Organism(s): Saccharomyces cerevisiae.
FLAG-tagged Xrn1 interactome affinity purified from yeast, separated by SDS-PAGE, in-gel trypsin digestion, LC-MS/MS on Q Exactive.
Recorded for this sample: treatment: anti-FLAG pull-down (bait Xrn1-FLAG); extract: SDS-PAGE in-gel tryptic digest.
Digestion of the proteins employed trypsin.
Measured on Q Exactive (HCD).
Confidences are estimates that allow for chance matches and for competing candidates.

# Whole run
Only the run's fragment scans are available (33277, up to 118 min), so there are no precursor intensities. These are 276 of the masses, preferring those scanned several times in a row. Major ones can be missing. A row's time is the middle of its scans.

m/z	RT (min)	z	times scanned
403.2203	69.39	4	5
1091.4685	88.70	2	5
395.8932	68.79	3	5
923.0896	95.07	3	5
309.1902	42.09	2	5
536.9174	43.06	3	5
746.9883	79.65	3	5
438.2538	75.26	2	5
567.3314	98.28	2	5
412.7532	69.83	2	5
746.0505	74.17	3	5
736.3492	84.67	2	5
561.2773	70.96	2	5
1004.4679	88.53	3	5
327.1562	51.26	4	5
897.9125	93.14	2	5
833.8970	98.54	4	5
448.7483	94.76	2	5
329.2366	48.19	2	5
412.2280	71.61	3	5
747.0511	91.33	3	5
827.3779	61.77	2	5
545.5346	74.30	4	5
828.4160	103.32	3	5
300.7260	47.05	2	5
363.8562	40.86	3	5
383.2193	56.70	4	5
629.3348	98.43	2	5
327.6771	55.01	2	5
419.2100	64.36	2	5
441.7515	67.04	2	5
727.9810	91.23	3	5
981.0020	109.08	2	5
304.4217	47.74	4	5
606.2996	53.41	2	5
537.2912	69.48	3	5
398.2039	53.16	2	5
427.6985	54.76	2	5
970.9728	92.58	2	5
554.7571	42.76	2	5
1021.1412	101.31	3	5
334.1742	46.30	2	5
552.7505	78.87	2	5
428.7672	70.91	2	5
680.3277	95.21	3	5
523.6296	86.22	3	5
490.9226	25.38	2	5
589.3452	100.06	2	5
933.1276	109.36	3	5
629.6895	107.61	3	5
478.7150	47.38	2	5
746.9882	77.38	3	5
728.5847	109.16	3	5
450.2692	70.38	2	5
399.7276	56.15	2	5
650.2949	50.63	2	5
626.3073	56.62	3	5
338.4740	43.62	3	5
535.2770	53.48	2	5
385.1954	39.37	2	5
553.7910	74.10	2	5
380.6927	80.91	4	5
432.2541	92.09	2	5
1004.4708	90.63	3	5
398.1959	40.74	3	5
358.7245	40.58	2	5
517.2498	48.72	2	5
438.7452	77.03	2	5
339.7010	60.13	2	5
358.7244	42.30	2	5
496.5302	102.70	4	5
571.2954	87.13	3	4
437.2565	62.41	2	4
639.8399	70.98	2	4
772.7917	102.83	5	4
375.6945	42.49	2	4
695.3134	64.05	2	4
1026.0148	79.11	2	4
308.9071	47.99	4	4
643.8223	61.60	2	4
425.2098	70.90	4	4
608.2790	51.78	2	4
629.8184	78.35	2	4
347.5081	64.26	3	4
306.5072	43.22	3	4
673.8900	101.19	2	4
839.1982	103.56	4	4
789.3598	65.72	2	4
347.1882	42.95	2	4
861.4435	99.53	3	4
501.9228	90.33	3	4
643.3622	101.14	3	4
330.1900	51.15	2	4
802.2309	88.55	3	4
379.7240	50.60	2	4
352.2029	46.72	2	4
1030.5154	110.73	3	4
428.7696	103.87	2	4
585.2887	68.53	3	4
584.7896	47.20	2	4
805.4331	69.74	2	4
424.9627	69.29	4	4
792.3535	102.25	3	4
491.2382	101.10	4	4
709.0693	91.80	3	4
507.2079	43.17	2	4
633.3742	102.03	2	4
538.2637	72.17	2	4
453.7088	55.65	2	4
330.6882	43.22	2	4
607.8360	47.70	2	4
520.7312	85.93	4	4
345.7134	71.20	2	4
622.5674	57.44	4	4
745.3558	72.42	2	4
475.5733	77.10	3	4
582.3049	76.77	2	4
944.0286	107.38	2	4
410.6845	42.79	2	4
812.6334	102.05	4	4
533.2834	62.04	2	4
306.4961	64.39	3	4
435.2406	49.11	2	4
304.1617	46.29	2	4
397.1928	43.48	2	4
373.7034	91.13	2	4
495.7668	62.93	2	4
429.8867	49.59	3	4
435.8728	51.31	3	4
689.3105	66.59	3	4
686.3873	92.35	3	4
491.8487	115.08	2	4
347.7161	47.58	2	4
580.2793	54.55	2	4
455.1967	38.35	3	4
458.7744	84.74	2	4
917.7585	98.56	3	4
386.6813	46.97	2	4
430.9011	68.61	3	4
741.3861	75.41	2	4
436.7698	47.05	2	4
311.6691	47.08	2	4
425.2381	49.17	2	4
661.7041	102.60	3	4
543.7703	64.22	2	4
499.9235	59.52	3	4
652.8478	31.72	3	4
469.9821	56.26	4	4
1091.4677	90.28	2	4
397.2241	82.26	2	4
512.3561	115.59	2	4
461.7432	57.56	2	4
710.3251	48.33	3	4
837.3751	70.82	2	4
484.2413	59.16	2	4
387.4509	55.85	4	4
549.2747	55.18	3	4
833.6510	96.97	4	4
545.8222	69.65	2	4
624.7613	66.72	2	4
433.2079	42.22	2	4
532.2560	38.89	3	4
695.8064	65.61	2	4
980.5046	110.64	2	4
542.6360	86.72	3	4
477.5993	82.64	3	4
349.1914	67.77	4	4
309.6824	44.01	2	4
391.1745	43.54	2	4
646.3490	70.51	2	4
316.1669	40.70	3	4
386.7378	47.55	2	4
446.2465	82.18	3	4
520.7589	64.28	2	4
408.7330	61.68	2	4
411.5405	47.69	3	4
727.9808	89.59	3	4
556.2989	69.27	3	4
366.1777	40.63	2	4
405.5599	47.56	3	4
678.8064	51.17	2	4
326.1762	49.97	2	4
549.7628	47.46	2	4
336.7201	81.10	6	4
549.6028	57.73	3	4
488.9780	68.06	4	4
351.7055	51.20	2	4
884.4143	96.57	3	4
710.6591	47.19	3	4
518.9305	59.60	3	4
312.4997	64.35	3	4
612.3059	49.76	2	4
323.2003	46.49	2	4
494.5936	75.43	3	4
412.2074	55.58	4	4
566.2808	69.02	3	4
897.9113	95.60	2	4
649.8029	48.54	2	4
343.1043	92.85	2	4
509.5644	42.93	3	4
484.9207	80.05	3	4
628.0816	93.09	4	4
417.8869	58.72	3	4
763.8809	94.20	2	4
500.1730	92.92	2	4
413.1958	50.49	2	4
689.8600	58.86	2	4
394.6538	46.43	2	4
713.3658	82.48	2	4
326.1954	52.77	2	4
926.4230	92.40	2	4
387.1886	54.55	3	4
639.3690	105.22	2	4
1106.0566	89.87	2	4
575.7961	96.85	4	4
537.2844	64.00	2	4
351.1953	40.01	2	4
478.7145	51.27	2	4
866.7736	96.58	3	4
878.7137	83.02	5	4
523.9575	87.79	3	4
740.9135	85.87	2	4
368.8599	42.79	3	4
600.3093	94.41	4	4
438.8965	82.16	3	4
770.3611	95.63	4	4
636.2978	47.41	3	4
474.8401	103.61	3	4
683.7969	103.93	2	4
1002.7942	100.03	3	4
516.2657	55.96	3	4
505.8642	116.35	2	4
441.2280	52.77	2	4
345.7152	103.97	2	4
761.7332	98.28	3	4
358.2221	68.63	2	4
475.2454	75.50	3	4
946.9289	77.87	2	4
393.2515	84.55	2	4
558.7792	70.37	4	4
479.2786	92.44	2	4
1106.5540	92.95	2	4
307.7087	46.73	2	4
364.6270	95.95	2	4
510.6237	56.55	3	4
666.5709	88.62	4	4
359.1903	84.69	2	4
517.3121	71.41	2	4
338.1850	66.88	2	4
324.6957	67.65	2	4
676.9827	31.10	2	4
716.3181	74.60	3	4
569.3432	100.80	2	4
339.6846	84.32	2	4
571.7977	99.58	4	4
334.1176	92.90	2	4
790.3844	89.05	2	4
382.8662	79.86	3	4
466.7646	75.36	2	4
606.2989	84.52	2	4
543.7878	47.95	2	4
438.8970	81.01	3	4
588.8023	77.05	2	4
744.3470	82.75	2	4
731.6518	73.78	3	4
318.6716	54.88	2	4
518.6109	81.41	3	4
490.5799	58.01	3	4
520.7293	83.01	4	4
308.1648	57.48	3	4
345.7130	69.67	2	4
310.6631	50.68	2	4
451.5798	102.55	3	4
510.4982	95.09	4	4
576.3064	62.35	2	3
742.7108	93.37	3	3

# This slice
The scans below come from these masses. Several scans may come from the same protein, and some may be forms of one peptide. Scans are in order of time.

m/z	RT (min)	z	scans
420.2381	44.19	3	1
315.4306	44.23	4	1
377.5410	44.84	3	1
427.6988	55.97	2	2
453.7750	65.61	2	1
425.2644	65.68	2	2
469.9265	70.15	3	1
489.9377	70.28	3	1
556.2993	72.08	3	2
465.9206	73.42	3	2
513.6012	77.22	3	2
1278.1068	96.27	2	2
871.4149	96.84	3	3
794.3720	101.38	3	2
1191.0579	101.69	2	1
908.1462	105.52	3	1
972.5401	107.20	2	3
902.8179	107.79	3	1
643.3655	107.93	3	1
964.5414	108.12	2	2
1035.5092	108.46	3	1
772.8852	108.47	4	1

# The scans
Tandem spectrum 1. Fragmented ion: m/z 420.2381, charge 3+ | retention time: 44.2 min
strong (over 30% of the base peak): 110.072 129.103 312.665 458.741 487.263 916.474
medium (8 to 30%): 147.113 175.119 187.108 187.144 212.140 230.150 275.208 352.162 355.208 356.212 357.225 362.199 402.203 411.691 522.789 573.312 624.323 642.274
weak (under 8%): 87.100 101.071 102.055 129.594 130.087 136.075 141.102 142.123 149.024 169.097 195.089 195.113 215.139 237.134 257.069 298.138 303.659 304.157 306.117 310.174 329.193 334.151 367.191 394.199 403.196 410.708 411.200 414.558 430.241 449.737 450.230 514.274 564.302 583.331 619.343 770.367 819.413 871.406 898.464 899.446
What each peak is:
- y1, 147.113
- y2, 275.208
- y5, 619.343
- y5 2+, 310.174
- y8, 916.474
- y8 2+, 458.741
- y9 2+, 522.789
- y10 2+, 573.312
- b2, 215.139
- y1-H2O, 129.103
- y1-NH3, 130.087
- y2-NH3 2+, 129.594
- y3-NH3 2+, 187.108
- y8-H2O, 898.464
- y8-NH3, 899.446
- y8-H2O 2+, 449.737
- y8-NH3 2+, 450.230
- y9-NH3 2+, 514.274
- y10-H2O 2+, 564.302
- a2, 187.144
- int PAE, 298.138
- int PAETQD, 642.274
- imm(Q), 101.071
- imm(E), 102.055
Match: ITKPAETQDKK
Confidence: 99%
Could also be: none
From: 5'-3' exoribonuclease 1 (XRN1, P22147)

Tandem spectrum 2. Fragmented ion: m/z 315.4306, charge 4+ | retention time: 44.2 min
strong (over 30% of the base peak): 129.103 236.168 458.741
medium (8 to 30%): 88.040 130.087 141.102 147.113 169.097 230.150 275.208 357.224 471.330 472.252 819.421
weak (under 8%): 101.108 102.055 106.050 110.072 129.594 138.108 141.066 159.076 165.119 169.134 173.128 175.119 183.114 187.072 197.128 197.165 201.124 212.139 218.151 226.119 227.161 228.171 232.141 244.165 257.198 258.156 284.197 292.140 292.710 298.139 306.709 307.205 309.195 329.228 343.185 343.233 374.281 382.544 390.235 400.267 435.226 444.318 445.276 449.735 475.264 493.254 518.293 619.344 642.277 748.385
Same neutral mass as scan 1, in a different charge state and at about the same time. The peaks in common include scan 1's y1, y2, y5 and y8 2+.
What each peak is:
- y1, 147.113
- y2, 275.208
- y2 2+, 138.108
- y3, 390.235
- y4, 518.293
- y5, 619.344
- y6, 748.385
- y7, 819.421
- y8 2+, 458.741
- y10 3+, 382.544
- b3, 343.233
- y1-H2O, 129.103
- y1-NH3, 130.087
- y2-H2O, 257.198
- y2-NH3 2+, 129.594
- y8-H2O 2+, 449.735
- b2-H2O, 197.128
- int PAE, 298.139
- int PAETQD, 642.277
- imm(D), 88.040
- imm(K), 101.108
- imm(E), 102.055
Match: ITKPAETQDKK
Confidence: 99%
Could also be: none
From: 5'-3' exoribonuclease 1 (XRN1, P22147)

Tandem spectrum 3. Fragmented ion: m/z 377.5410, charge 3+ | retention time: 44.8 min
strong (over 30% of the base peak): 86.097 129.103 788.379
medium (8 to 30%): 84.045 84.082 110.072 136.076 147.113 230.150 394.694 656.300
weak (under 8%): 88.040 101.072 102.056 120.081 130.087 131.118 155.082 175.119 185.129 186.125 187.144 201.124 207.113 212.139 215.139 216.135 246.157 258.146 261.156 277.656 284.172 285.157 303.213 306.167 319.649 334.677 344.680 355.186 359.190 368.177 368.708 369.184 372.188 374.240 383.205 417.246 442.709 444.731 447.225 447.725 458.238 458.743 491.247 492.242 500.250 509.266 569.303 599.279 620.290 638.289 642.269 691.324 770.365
Relative to scan 1, the neutral mass is about 128.09 Da lighter. The peaks in common include that scan's b2 and y1. Shifted by that mass, divided by the ion's charge: that scan's y5 to 491.247 (y4 here), y8 to 788.379 (y7 here), y8 2+ to 394.694 (y7 2+ here), y9 2+ to 458.743 (y8 2+ here), y10 2+ to 509.266 (y9 2+ here).
What each peak is:
- y1, 147.113
- y4, 491.247
- y5, 620.290
- y6, 691.324
- y7, 788.379
- y7 2+, 394.694
- y8 2+, 458.743
- y9 2+, 509.266
- b2, 215.139
- y1-H2O, 129.103
- y1-NH3, 130.087
- y3-H2O, 372.188
- y7-H2O, 770.365
- a2, 187.144
- int TK-H2O, 212.139
- int TK, 230.150
- int PAETQD, 642.269
- imm(E-H2O), 84.045
- imm(K-NH3), 84.082
- imm(L/I), 86.097
- imm(D), 88.040
- imm(Q), 101.072
- imm(E), 102.056
Match: ITKPAETQDK
Confidence: 99%
Could also be: none
From: 5'-3' exoribonuclease 1 (XRN1, P22147)

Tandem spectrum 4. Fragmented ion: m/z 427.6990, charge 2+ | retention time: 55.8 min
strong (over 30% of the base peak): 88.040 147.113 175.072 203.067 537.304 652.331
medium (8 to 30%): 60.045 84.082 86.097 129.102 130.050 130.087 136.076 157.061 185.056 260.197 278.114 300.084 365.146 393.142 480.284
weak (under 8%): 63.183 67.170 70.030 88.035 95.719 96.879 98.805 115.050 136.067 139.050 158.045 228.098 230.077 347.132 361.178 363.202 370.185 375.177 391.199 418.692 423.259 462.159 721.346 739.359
What each peak is:
- y1, 147.113
- y2, 260.197
- y3, 423.259
- y4, 480.284
- y5, 537.304
- y6, 652.331
- y7, 739.359
- y7 2+, 370.185
- b2, 203.067
- y1-H2O, 129.102
- y1-NH3, 130.087
- y7-H2O, 721.346
- y7-H2O 2+, 361.178
- b2-H2O, 185.056
- b3-H2O, 300.084
- a1, 88.040
- a2, 175.072
- precursor-H2O 2+, 418.692
- int GG, 115.050
- int DGG, 230.077
- int GGY, 278.114
- int GGYI, 391.199
- int DGGY, 393.142
- imm(S), 60.045
- imm(K-NH3), 84.082
- imm(L/I), 86.097
- imm(Y), 136.076
Match: DSDGGYIK
Confidence: 99%
Could also be: none
From: 5'-3' exoribonuclease 1 (XRN1, P22147)

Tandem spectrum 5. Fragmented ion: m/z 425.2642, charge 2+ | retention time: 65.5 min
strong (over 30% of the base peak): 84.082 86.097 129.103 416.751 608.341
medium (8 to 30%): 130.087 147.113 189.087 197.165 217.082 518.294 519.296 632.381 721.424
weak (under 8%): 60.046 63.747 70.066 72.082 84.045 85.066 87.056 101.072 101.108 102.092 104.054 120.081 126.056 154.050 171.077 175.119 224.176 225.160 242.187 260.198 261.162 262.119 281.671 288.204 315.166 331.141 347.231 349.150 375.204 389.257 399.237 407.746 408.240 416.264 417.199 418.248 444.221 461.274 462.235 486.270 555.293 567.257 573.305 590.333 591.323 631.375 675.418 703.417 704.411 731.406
What each peak is:
- y1, 147.113
- y2, 260.198
- y3, 347.231
- y4, 461.274
- y5, 608.341
- y6, 721.424
- b2, 242.187
- b3, 389.257
- b5, 590.333
- b6, 703.417
- y1-H2O, 129.103
- y1-NH3, 130.087
- y5-NH3, 591.323
- b2-H2O, 224.176
- b2-NH3, 225.160
- b4-NH3, 486.270
- b5-NH3, 573.305
- a1, 101.108
- a6, 675.418
- precursor-H2O 2+, 416.264
- precursor-NH3 2+, 416.751
- int NSL, 315.166
- int FNS-H2O, 331.141
- int FNS, 349.150
- int LFN, 375.204
- int LFNS, 462.235
- imm(S), 60.046
- imm(K-NH3), 84.082
- imm(L/I), 86.097
- imm(N), 87.056
- imm(F), 120.081
Match: KLFNSLK
Confidence: 99%
Could also be: none
From: 5'-3' exoribonuclease 1 (XRN1, P22147)

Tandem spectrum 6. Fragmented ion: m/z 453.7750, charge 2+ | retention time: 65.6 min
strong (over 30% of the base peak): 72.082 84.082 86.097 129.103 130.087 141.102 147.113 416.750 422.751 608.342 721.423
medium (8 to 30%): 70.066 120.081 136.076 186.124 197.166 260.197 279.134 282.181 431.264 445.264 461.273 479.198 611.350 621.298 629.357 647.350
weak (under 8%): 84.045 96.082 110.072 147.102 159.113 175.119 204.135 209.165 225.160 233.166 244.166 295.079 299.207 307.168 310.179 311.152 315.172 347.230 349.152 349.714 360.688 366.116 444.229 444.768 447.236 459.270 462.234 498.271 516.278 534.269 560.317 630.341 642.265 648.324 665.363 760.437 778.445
Relative to scan 5, the neutral mass is about 57.02 Da heavier. Recurring here: that scan's y1, y2, y3, y4, y5 and y6. Moved by the same mass: that scan's b2 to 299.207, b5 to 647.350, b6 to 760.437.
What each peak is:
- y1, 147.113
- y2, 260.197
- y3, 347.230
- y4, 461.273
- y5, 608.342
- y6, 721.423
- b2, 299.207
- b4, 560.317
- b5, 647.350
- b6, 760.437
- y1-H2O, 129.103
- y1-NH3, 130.087
- b2-NH3, 282.181
- b5-H2O 2+, 315.172
- precursor-H2O 2+, 444.768
- precursor-NH3 2+, 445.264
- int FNS, 349.152
- int LFNS, 462.234
- imm(K-NH3), 84.082
- imm(L/I), 86.097
- imm(F), 120.081
Match: K(cam)LFNSLK
Confidence: 75%
Could also be: (cam)-KLFNSLK - 15%
From: 5'-3' exoribonuclease 1 (XRN1, P22147)

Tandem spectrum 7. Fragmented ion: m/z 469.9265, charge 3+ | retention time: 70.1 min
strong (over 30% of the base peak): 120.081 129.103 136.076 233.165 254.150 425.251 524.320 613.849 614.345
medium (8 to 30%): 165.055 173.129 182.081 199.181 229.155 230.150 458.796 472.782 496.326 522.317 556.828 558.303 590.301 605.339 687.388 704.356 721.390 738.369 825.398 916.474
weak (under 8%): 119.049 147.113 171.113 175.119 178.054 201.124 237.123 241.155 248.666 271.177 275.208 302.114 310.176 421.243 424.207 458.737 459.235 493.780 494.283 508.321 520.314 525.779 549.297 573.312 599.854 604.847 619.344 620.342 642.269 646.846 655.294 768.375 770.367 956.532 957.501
What each peak is:
- y1, 147.113
- y2, 275.208
- y5, 619.344
- y5 2+, 310.176
- y8, 916.474
- y8 2+, 458.737
- y10 2+, 573.312
- y1-H2O, 129.103
- a2, 233.165
- imm(F), 120.081
- y8 2+ isotope, 459.235
- y5 isotope, 620.342
Match: FITKPAETQDKK with an M+2 precursor
Confidence: 45%
Could also be: none
From: 5'-3' exoribonuclease 1 (XRN1, P22147), if the peptide is right

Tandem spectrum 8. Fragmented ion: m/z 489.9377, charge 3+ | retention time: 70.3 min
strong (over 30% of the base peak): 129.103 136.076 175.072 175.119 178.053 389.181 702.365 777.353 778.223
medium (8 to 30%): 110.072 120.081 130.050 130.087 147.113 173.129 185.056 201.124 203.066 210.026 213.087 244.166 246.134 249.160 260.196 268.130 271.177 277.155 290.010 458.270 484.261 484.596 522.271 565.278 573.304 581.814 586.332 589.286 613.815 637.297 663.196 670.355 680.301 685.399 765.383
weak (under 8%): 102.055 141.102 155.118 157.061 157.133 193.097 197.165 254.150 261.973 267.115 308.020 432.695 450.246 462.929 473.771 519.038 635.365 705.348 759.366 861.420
What each peak is:
- y1, 175.119
- y4, 522.271
- y5, 637.297
- y10 2+, 613.815
- y11 2+, 670.355
- b8 2+, 473.771
- y2-NH3, 271.177
- y4-CH4SO, 458.270
- y10-CH4SO 2+, 581.814
- b5-NH3, 573.304
- b6-H2O, 685.399
- precursor-NH3 3+, 484.261
- imm(F), 120.081
- precursor-NH3 3+ isotope, 484.596
Match: KLFNSLKN(deam)SM(ox)LR
Confidence: 99%
Could also be: none
From: 5'-3' exoribonuclease 1 (XRN1, P22147)

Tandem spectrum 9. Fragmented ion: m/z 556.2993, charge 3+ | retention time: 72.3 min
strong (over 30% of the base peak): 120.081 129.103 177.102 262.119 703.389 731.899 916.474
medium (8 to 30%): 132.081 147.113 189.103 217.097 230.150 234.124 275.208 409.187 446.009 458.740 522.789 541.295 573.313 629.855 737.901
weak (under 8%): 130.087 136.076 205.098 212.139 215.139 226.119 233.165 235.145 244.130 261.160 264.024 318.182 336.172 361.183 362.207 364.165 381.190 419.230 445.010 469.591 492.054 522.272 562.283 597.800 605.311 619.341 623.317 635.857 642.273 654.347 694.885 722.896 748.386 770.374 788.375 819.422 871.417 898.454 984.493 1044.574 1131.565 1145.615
Against scan 2, this peptide measures about 408.18 Da heavier. Recurring here: that scan's y1, y2, y5, y6, y7 and y8 2+.
What each peak is:
- y1, 147.113
- y2, 275.208
- y5, 619.341
- y6, 748.386
- y7, 819.422
- y8, 916.474
- y8 2+, 458.740
- y9, 1044.574
- y9 2+, 522.789
- y10, 1145.615
- y10 2+, 573.313
- y11 2+, 629.855
- y12 2+, 703.389
- y13 2+, 731.899
- b1, 205.098
- b2, 262.119
- b3, 409.187
- b4, 522.272
- b5, 623.317
- y1-H2O, 129.103
- y1-NH3, 130.087
- y13-H2O 2+, 722.896
- b5-H2O, 605.311
- a1, 177.102
- a2, 234.124
- a3, 381.190
- int TK-H2O, 212.139
- int IT, 215.139
- int TK, 230.150
- int FI-CO, 233.165
- int DK, 244.130
- int FI, 261.160
- int GFI, 318.182
- int FIT, 362.207
- int GFIT, 419.230
- int PAETQD, 642.273
- imm(F), 120.081
Match: (cam)-FGFITKPAETQDKK
Confidence: 85%
Could also be: none
From: 5'-3' exoribonuclease 1 (XRN1, P22147)

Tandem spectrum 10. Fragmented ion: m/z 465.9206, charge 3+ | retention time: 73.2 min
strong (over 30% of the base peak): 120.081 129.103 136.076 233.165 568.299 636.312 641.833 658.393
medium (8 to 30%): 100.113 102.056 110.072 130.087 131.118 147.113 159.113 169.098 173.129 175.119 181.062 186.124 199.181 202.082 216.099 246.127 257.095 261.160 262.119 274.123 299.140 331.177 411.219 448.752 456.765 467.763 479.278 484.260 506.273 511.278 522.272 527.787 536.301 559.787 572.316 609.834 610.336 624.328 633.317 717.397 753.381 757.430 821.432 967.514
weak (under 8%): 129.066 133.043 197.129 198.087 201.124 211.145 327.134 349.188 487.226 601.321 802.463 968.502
What each peak is:
- y1, 175.119
- y4, 522.272
- y5, 636.312
- y6, 821.432
- y6 2+, 411.219
- y7 2+, 467.763
- y8 2+, 511.278
- y9 2+, 568.299
- y10 2+, 641.833
- b2, 261.160
- y5-CH4SO, 572.316
- y6-CH4SO, 757.430
- y8-CH4SO 2+, 479.278
- y9-CH4SO 2+, 536.301
- y9-NH3 2+, 559.787
- y10-CH4SO 2+, 609.834
- y10-NH3 2+, 633.317
- a2, 233.165
- imm(F), 120.081
- y10-CH4SO 2+ isotope, 610.336
Match: LFNSLK(cam)NSM(ox)LR
Confidence: 90%
Could also be: none
From: 5'-3' exoribonuclease 1 (XRN1, P22147)

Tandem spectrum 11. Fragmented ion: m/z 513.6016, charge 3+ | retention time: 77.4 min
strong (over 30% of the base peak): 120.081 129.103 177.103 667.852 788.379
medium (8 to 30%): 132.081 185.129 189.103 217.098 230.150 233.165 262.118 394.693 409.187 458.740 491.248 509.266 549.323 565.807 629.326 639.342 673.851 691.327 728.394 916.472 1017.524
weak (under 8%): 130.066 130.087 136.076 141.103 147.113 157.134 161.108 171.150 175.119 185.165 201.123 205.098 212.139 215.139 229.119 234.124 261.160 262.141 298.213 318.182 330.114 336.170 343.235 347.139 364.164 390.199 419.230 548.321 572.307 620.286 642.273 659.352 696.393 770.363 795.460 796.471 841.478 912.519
Compared with scan 9, this peptide measures about 128.09 Da lighter. Shared peaks include scan 9's b1, b2, b3 and y1. Shifted by that mass, divided by the ion's charge: that scan's y5 to 491.248 (y4 here), y6 to 620.286 (y5 here), y7 to 691.327 (y6 here), y8 to 788.379 (y7 here), y8 2+ to 394.693 (y7 2+ here).
What each peak is:
- y1, 147.113
- y2, 262.141
- y3, 390.199
- y4, 491.248
- y5, 620.286
- y6, 691.327
- y7, 788.379
- y7 2+, 394.693
- y8, 916.472
- y8 2+, 458.740
- y9, 1017.524
- y9 2+, 509.266
- y10 2+, 565.807
- y12 2+, 667.852
- b1, 205.098
- b2, 262.118
- b3, 409.187
- y1-H2O, 129.103
- y1-NH3, 130.087
- y7-H2O, 770.363
- a1, 177.103
- a2, 234.124
- int TK-H2O, 212.139
- int IT, 215.139
- int TK, 230.150
- int FI-CO, 233.165
- int FI, 261.160
- int GFI, 318.182
- int ITK, 343.235
- int GFIT, 419.230
- int PAETQD, 642.273
- imm(F), 120.081
Match: (cam)-FGFITKPAETQDK
Confidence: 85%
Could also be: none
From: 5'-3' exoribonuclease 1 (XRN1, P22147)

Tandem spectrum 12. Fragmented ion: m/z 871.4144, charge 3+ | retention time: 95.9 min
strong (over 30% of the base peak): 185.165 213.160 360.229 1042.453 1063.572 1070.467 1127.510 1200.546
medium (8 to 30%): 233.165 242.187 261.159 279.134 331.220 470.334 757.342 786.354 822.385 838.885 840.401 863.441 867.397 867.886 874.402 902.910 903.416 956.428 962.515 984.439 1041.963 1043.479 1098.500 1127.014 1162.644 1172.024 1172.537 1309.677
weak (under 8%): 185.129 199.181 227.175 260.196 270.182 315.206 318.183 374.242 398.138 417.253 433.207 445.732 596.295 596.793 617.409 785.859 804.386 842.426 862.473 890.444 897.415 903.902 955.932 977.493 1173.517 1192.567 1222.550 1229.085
What each peak is:
- y2, 331.220
- y7, 840.401
- y13 2+, 757.342
- y14 2+, 785.859
- y15 2+, 867.397
- y16 2+, 902.910
- y17 2+, 984.439
- y18 2+, 1041.963
- y19 2+, 1070.467
- y20 2+, 1127.014
- y21 2+, 1200.546
- b2, 213.160
- b3, 360.229
- y7-H2O, 822.385
- a2, 185.165
- int IF-CO, 233.165
- int IF, 261.159
- int FLG, 318.183
- int IFL, 374.242
- int FLGD, 433.207
- y14 2+ isotope, 786.354
- y16 2+ isotope, 903.416
- y20 2+ isotope, 1127.510
Match: VIFLGDYAYGGETTID(cam)GYSSDRR
Confidence: 30%
Could also be: VIFLGDYAYGGE(cam)TTIDGYSSDRR - 20%; VIFLGDYAYGGETTIDGYSSD(cam)RR - 15%
From: 5'-3' exoribonuclease 1 (XRN1, P22147), if the peptide is right

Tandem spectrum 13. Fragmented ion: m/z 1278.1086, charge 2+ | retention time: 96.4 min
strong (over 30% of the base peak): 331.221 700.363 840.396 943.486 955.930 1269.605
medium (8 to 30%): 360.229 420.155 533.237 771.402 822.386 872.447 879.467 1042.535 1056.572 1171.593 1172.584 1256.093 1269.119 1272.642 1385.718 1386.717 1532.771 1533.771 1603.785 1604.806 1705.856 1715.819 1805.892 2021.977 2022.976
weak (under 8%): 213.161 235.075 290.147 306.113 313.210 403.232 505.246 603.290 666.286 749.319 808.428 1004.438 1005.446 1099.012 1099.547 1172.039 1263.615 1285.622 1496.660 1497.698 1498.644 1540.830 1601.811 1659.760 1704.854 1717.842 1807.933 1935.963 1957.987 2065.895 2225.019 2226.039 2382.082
What each peak is:
- y2, 331.221
- y7, 840.396
- y17 2+, 955.930
- y21 2+, 1172.039
- b2, 213.161
- b3, 360.229
- b7, 808.428
- b8, 879.467
- b9, 1042.535
- b10, 1099.547
- b12, 1285.622
- b16, 1715.819
- b19, 2022.976
- b21, 2225.019
- y2-H2O, 313.210
- y5-NH3, 603.290
- y7-H2O, 822.386
- y14-NH3, 1496.660
- y15-NH3, 1659.760
- y18-H2O 2+, 1004.438
- y19-NH3, 2065.895
- precursor-H2O 2+, 1269.119
- precursor-NH3 2+, 1269.605
- b21 isotope, 2226.039
Match: VIFLGDYAYGGETTIDGYSSDRR
Confidence: 90%
Could also be: none
From: 5'-3' exoribonuclease 1 (XRN1, P22147)

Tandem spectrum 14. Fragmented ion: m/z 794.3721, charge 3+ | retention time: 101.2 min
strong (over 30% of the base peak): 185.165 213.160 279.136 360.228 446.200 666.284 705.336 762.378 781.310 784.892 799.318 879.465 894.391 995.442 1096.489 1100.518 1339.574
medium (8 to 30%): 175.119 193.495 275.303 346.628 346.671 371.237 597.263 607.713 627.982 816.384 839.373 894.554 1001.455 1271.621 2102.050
What each peak is:
- y1, 175.119
- y4, 446.200
- y6, 666.284
- y7, 781.310
- y8, 894.391
- y9, 995.442
- y10, 1096.489
- y13, 1339.574
- b2, 213.160
- b3, 360.228
- b8, 879.465
- a2, 185.165
Match: VIFLGDYAYGGETTIDGYSSD(-h2o)R
Confidence: 45%
Could also be: VIFLGDYAYGGETTIDGYS(-h2o)SDR - 20%; VIFLGDYAYGGETTIDGYSS(-h2o)DR - 20%
From: 5'-3' exoribonuclease 1 (XRN1, P22147)

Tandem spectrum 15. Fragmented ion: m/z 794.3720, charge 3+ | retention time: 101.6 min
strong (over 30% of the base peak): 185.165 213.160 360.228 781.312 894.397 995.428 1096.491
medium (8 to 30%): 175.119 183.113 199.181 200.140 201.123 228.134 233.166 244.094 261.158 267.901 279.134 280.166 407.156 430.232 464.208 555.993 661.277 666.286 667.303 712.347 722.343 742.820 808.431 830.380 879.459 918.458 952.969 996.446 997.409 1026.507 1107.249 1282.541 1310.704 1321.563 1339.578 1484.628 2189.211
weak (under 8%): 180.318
What each peak is:
- y1, 175.119
- y4, 464.208
- y7, 781.312
- y8, 894.397
- y9, 995.428
- y10, 1096.491
- y12, 1282.541
- y13, 1339.578
- b2, 213.160
- b3, 360.228
- b7, 808.431
- b8, 879.459
- y6-H2O, 666.286
- y13-H2O, 1321.563
- y13-H2O 2+, 661.277
- y14-H2O, 1484.628
- y14-H2O 2+, 742.820
- a2, 185.165
- int IF-CO, 233.166
- int GGE, 244.094
- int IF, 261.158
- int GDYA, 407.156
Match: VIFLGDYAYGGETTID(-h2o)GYSSDR
Confidence: 40%
Could also be: VIFLGDYAYGGETTIDGYSSD(-h2o)R - 15%; VIFLGDYAYGGETTIDGYS(-h2o)SDR - 5%; VIFLGDYAYGGETTIDGYSS(-h2o)DR - 5%
From: 5'-3' exoribonuclease 1 (XRN1, P22147), if the peptide is right

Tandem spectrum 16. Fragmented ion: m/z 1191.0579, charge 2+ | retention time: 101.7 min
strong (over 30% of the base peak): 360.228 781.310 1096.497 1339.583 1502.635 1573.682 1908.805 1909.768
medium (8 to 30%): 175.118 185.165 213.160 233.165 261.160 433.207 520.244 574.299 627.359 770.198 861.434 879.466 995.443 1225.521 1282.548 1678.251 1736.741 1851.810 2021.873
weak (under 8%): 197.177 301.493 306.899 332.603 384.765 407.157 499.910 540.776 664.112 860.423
What each peak is:
- y1, 175.118
- y7, 781.310
- y9, 995.443
- y10, 1096.497
- y11, 1225.521
- y12, 1282.548
- y13, 1339.583
- y14, 1502.635
- y15, 1573.682
- y16, 1736.741
- y18, 1908.805
- y19, 2021.873
- b2, 213.160
- b3, 360.228
- b8, 879.466
- b6-H2O, 627.359
- b8-H2O, 861.434
- a2, 185.165
- int IF-CO, 233.165
- int IF, 261.160
- int GDYA, 407.157
- int FLGD, 433.207
Match: VIFLGDYAYGGETTID(-h2o)GYSSDR
Confidence: 30%
Could also be: VIFLGDYAYGGETTIDGYSSD(-h2o)R - 30%; VIFLGDYAYGGETTIDGYS(-h2o)SDR - 15%; VIFLGDYAYGGETTIDGYSS(-h2o)DR - 15%
From: 5'-3' exoribonuclease 1 (XRN1, P22147)

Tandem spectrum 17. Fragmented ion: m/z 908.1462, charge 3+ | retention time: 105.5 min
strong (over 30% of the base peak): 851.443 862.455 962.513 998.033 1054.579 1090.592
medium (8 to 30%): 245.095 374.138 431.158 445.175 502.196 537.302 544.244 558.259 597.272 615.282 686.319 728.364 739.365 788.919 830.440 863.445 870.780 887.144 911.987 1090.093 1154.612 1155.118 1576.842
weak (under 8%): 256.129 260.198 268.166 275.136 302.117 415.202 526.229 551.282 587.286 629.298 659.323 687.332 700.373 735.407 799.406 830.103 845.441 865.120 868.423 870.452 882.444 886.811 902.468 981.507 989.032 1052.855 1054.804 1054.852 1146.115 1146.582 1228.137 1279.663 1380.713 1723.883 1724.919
Relative to scan 4, this peptide measures about 1868.03 Da heavier. Shared peaks include that scan's y2, y5 and y7.
What each peak is:
- y2, 260.198
- y5, 537.302
- y7, 739.365
- y12, 1279.663
- y13, 1380.713
- y15, 1576.842
- y15 2+, 788.919
- y16, 1723.883
- y16 2+, 862.455
- y17 2+, 911.987
- y18 2+, 962.513
- y19 2+, 998.033
- y20 2+, 1054.579
- y21 2+, 1090.093
- y22 2+, 1154.612
- y23 2+, 1228.137
- y24 3+, 851.443
- y25 3+, 870.452
- b3, 268.166
- b4, 415.202
- b5, 544.244
- b6, 615.282
- b7, 728.364
- b8, 799.406
- b11, 1146.582
- y19-H2O 2+, 989.032
- y22-NH3 2+, 1146.115
- b5-H2O, 526.229
- b6-CH4SO, 551.282
- b6-H2O, 597.272
- b8-CH4SO, 735.407
- b9-H2O, 882.444
- b10-H2O, 981.507
- a6, 587.286
- a7, 700.373
- precursor-CH4SO 3+, 886.811
- precursor-NH3 3+, 902.468
- int PM(ox), 245.095
- int GPM(ox), 302.117
- int PM(ox)E, 374.138
- int GPM(ox)E, 431.158
- int PM(ox)EA, 445.175
- int PM(ox)EAI, 558.259
- int PM(ox)EAIA, 629.298
- y25 3+ isotope, 870.780
- precursor-CH4SO 3+ isotope, 887.144
- y21 2+ isotope, 1090.592
- y22 2+ isotope, 1155.118
Match: IGPM(ox)EAIATVFPVTGLVRDSDGGYIK
Confidence: 99%
Could also be: none
From: 5'-3' exoribonuclease 1 (XRN1, P22147)

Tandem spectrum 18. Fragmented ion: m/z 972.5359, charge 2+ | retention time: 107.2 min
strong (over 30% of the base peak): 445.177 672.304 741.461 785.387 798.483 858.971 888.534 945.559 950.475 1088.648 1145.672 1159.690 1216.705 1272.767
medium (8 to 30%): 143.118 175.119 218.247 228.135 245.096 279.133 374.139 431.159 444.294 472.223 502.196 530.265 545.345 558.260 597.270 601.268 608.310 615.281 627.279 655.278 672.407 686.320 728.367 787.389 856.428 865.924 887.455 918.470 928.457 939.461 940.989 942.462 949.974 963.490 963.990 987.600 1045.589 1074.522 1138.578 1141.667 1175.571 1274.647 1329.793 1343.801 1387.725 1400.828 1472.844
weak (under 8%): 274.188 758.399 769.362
What each peak is:
- y1, 175.119
- y2, 274.188
- y4, 444.294
- y5, 545.345
- y7, 741.461
- y8, 888.534
- y9, 987.600
- y10, 1088.648
- y11, 1159.690
- y12, 1272.767
- y13, 1343.801
- y13 2+, 672.407
- y14, 1472.844
- y16 2+, 858.971
- b2, 228.135
- b4, 472.223
- b5, 601.268
- b6, 672.304
- b7, 785.387
- b8, 856.428
- y11-H2O, 1141.667
- b9-H2O, 939.461
- a1, 143.118
- int PM(ox), 245.096
- int PM(ox)E, 374.139
- int GPM(ox)E, 431.159
- int PM(ox)EA, 445.177
- int PM(ox)EAI, 558.260
Match: (cam)-IGPM(ox)EAIATVFPVTGLVR
Confidence: 70%
Could also be: none
From: 5'-3' exoribonuclease 1 (XRN1, P22147), if the peptide is right

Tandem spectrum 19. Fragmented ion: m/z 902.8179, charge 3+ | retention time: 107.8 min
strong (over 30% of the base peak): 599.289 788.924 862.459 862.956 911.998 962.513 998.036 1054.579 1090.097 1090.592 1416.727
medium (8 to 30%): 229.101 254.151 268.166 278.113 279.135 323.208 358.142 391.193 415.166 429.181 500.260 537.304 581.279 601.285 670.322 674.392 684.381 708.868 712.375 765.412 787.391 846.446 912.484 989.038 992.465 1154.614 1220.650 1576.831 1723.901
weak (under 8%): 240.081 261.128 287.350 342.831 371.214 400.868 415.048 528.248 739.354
Compared with scan 17, this peptide measures about 15.98 Da lighter. Shared peaks include scan 17's y16, y16 2+, y17 2+, y18 2+, y19 2+, y20 2+, y21 2+ and y22 2+. Moved by the same mass: scan 17's b5 to 528.248, b6 to 599.289, b7 to 712.375.
What each peak is:
- y5, 537.304
- y7, 739.354
- y15, 1576.831
- y15 2+, 788.924
- y16, 1723.901
- y16 2+, 862.459
- y17 2+, 911.998
- y18 2+, 962.513
- y19 2+, 998.036
- y20 2+, 1054.579
- y21 2+, 1090.097
- y22 2+, 1154.614
- b3, 268.166
- b5, 528.248
- b6, 599.289
- b7, 712.375
- y9-H2O, 992.465
- y19-H2O 2+, 989.038
- b6-H2O, 581.279
- a7, 684.381
- int PM, 229.101
- int GGY, 278.113
- int PME, 358.142
- int GPME, 415.166
- int PMEA, 429.181
- y16 2+ isotope, 862.956
- y21 2+ isotope, 1090.592
Match: IGPMEAIATVFPVTGLVRDSDGGYIK
Confidence: 90%
Could also be: none
From: 5'-3' exoribonuclease 1 (XRN1, P22147)

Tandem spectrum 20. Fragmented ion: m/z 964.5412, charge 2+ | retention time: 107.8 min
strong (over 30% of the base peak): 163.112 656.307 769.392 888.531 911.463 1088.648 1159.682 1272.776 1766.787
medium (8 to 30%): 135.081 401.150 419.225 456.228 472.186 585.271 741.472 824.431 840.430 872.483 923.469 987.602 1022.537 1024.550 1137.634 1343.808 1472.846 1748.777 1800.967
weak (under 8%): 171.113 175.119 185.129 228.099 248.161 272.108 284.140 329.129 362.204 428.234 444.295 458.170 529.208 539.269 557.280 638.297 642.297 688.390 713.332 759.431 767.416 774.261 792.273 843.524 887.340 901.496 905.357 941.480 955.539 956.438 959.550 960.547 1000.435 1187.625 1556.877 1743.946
What each peak is:
- y1, 175.119
- y4, 444.295
- y7, 741.472
- y8, 888.531
- y9, 987.602
- y10, 1088.648
- y11, 1159.682
- y12, 1272.776
- y13, 1343.808
- y14, 1472.846
- b1, 171.113
- b4, 456.228
- b5, 585.271
- b6, 656.307
- b7, 769.392
- b8, 840.430
- b9, 941.480
- b11, 1187.625
- b6-H2O, 638.297
- b9-H2O, 923.469
- b10-H2O, 1022.537
- a4, 428.234
- a5, 557.280
- precursor-H2O 2+, 955.539
- int AI, 185.129
Match: (cam)-IGPMEAIATVFPVTGLVR
Confidence: 55%
Could also be: IGPM(cam)EAIATVFPVTGLVR - 20%
From: 5'-3' exoribonuclease 1 (XRN1, P22147), if the peptide is right

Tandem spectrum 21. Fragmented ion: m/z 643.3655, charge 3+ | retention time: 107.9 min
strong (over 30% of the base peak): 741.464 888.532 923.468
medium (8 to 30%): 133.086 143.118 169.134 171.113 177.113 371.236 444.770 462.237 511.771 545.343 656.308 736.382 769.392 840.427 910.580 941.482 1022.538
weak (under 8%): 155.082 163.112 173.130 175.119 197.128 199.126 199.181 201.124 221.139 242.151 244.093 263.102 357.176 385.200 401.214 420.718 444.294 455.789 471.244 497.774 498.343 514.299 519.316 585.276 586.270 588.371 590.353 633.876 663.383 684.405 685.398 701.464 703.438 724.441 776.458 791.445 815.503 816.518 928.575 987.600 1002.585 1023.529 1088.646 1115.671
What each peak is:
- y1, 175.119
- y4, 444.294
- y5, 545.343
- y7, 741.464
- y7 2+, 371.236
- y8, 888.532
- y8 2+, 444.770
- y9, 987.600
- y10, 1088.646
- b2, 171.113
- b5, 585.276
- b6, 656.308
- b7, 769.392
- b8, 840.427
- b9, 941.482
- y7-NH3, 724.441
- b9-H2O, 923.468
- b10-H2O, 1022.538
- a2, 143.118
- int GP, 155.082
- int PV-CO, 169.134
- int TV-CO, 173.130
- int PV, 197.128
- int TV, 201.124
Match: IGPME(cam)AIATVFPVTGLVR
Confidence: 30%
Could also be: IGPM(cam)EAIATVFPVTGLVR - 20%; (cam)-IGPMEAIATVFPVTGLVR - 20%
From: 5'-3' exoribonuclease 1 (XRN1, P22147), if the peptide is right

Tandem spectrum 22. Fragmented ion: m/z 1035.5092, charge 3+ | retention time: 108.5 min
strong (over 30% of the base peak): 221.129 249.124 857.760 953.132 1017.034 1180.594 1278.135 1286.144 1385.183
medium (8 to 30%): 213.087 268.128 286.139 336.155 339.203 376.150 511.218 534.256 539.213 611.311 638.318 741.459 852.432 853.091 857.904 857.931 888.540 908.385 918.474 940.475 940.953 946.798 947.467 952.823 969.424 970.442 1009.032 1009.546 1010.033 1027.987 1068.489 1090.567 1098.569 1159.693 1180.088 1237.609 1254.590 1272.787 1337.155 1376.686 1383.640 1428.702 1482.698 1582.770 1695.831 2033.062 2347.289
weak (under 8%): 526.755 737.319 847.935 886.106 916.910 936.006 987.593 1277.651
What each peak is: none made
Match: unassigned

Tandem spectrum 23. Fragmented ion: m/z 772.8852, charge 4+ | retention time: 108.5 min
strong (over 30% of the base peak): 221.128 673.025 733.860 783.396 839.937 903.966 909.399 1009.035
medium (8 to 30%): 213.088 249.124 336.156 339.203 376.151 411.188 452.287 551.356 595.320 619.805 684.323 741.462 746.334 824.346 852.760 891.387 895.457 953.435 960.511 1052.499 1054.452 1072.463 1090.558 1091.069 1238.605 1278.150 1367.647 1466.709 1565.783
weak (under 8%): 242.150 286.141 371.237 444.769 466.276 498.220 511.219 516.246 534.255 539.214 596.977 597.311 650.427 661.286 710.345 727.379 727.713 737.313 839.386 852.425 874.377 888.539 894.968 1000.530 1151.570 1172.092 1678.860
What each peak is:
- y3, 466.276
- y4, 595.320
- y5, 710.345
- y6, 839.386
- y7, 953.435
- y8, 1052.499
- y9, 1151.570
- y10, 1238.605
- y10 2+, 619.805
- y11, 1367.647
- y11 2+, 684.323
- y12, 1466.709
- y12 2+, 733.860
- y13, 1565.783
- y13 2+, 783.396
- y14, 1678.860
- y14 2+, 839.937
- y15 2+, 903.966
- y16 2+, 960.511
- y17 2+, 1009.035
- y17 3+, 673.025
- y18 2+, 1090.558
- y18 3+, 727.379
- y19 2+, 1172.092
- y21 2+, 1278.150
- y21 3+, 852.425
- b2, 249.124
- b3, 336.156
- b5, 534.255
- b7, 746.334
- b8, 909.399
- b9, 1072.463
- y6-H2O 2+, 411.188
- y15-H2O 2+, 894.968
- y15-NH3 2+, 895.457
- y17-NH3 2+, 1000.530
- b5-H2O, 516.246
- b8-H2O, 891.387
- b9-H2O, 1054.452
- a2, 221.128
- int PD, 213.088
- int LQ, 242.150
- int SPT, 286.141
- int PLQ, 339.203
- int PDY, 376.151
- int PLQL, 452.287
- int PDYY, 539.214
- int PLQLV, 551.356
- int PLQLVV, 650.427
- int PTPDYY, 737.313
- y18 3+ isotope, 727.713
- y21 3+ isotope, 852.760
- y18 2+ isotope, 1091.069
Match: TFSPTPDYYPLQLVVESVVNEDERYK
Confidence: 99%
Could also be: none
From: 5'-3' exoribonuclease 1 (XRN1, P22147)

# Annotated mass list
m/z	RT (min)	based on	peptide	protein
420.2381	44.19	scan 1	ITKPAETQDKK	XRN1
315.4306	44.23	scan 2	ITKPAETQDKK	XRN1
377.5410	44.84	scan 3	ITKPAETQDK	XRN1
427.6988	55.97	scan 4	DSDGGYIK	XRN1
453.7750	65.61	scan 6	K(cam)LFNSLK (site uncertain)	XRN1
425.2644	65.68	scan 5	KLFNSLK	XRN1
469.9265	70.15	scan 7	FITKPAETQDKK with an M+2 precursor (only a guess)	XRN1, if the peptide is right
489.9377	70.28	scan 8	KLFNSLKN(deam)SM(ox)LR	XRN1
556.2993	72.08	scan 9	(cam)-FGFITKPAETQDKK	XRN1
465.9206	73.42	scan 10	LFNSLK(cam)NSM(ox)LR	XRN1
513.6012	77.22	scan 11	(cam)-FGFITKPAETQDK	XRN1
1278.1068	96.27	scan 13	VIFLGDYAYGGETTIDGYSSDRR	XRN1
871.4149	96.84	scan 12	VIFLGDYAYGGETTID(cam)GYSSDRR (only a guess)	XRN1, if the peptide is right
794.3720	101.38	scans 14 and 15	VIFLGDYAYGGETTIDGYSSD(-h2o)R (site uncertain)	XRN1
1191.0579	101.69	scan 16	VIFLGDYAYGGETTID(-h2o)GYSSDR (site uncertain)	XRN1
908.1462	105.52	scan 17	IGPM(ox)EAIATVFPVTGLVRDSDGGYIK	XRN1
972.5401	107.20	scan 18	(cam)-IGPM(ox)EAIATVFPVTGLVR (uncertain)	XRN1, if the peptide is right
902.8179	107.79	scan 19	IGPMEAIATVFPVTGLVRDSDGGYIK	XRN1
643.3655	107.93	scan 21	IGPME(cam)AIATVFPVTGLVR (only a guess)	XRN1, if the peptide is right
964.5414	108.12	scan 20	(cam)-IGPMEAIATVFPVTGLVR (uncertain)	XRN1, if the peptide is right
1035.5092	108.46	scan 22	unknown	-
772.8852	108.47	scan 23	TFSPTPDYYPLQLVVESVVNEDERYK	XRN1

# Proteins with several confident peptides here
- Scans 1, 2, 3, 4, 5, 6, 8, 9, 10, 11, 13, 14, 16, 17, 19 and 23: 12 peptides of 5'-3' exoribonuclease 1 (XRN1, P22147). These scans cover residues 827-851, 861-912 and 929-951 of its 1528 residues. Scans 7, 12, 15, 18, 20 and 21 may belong here too.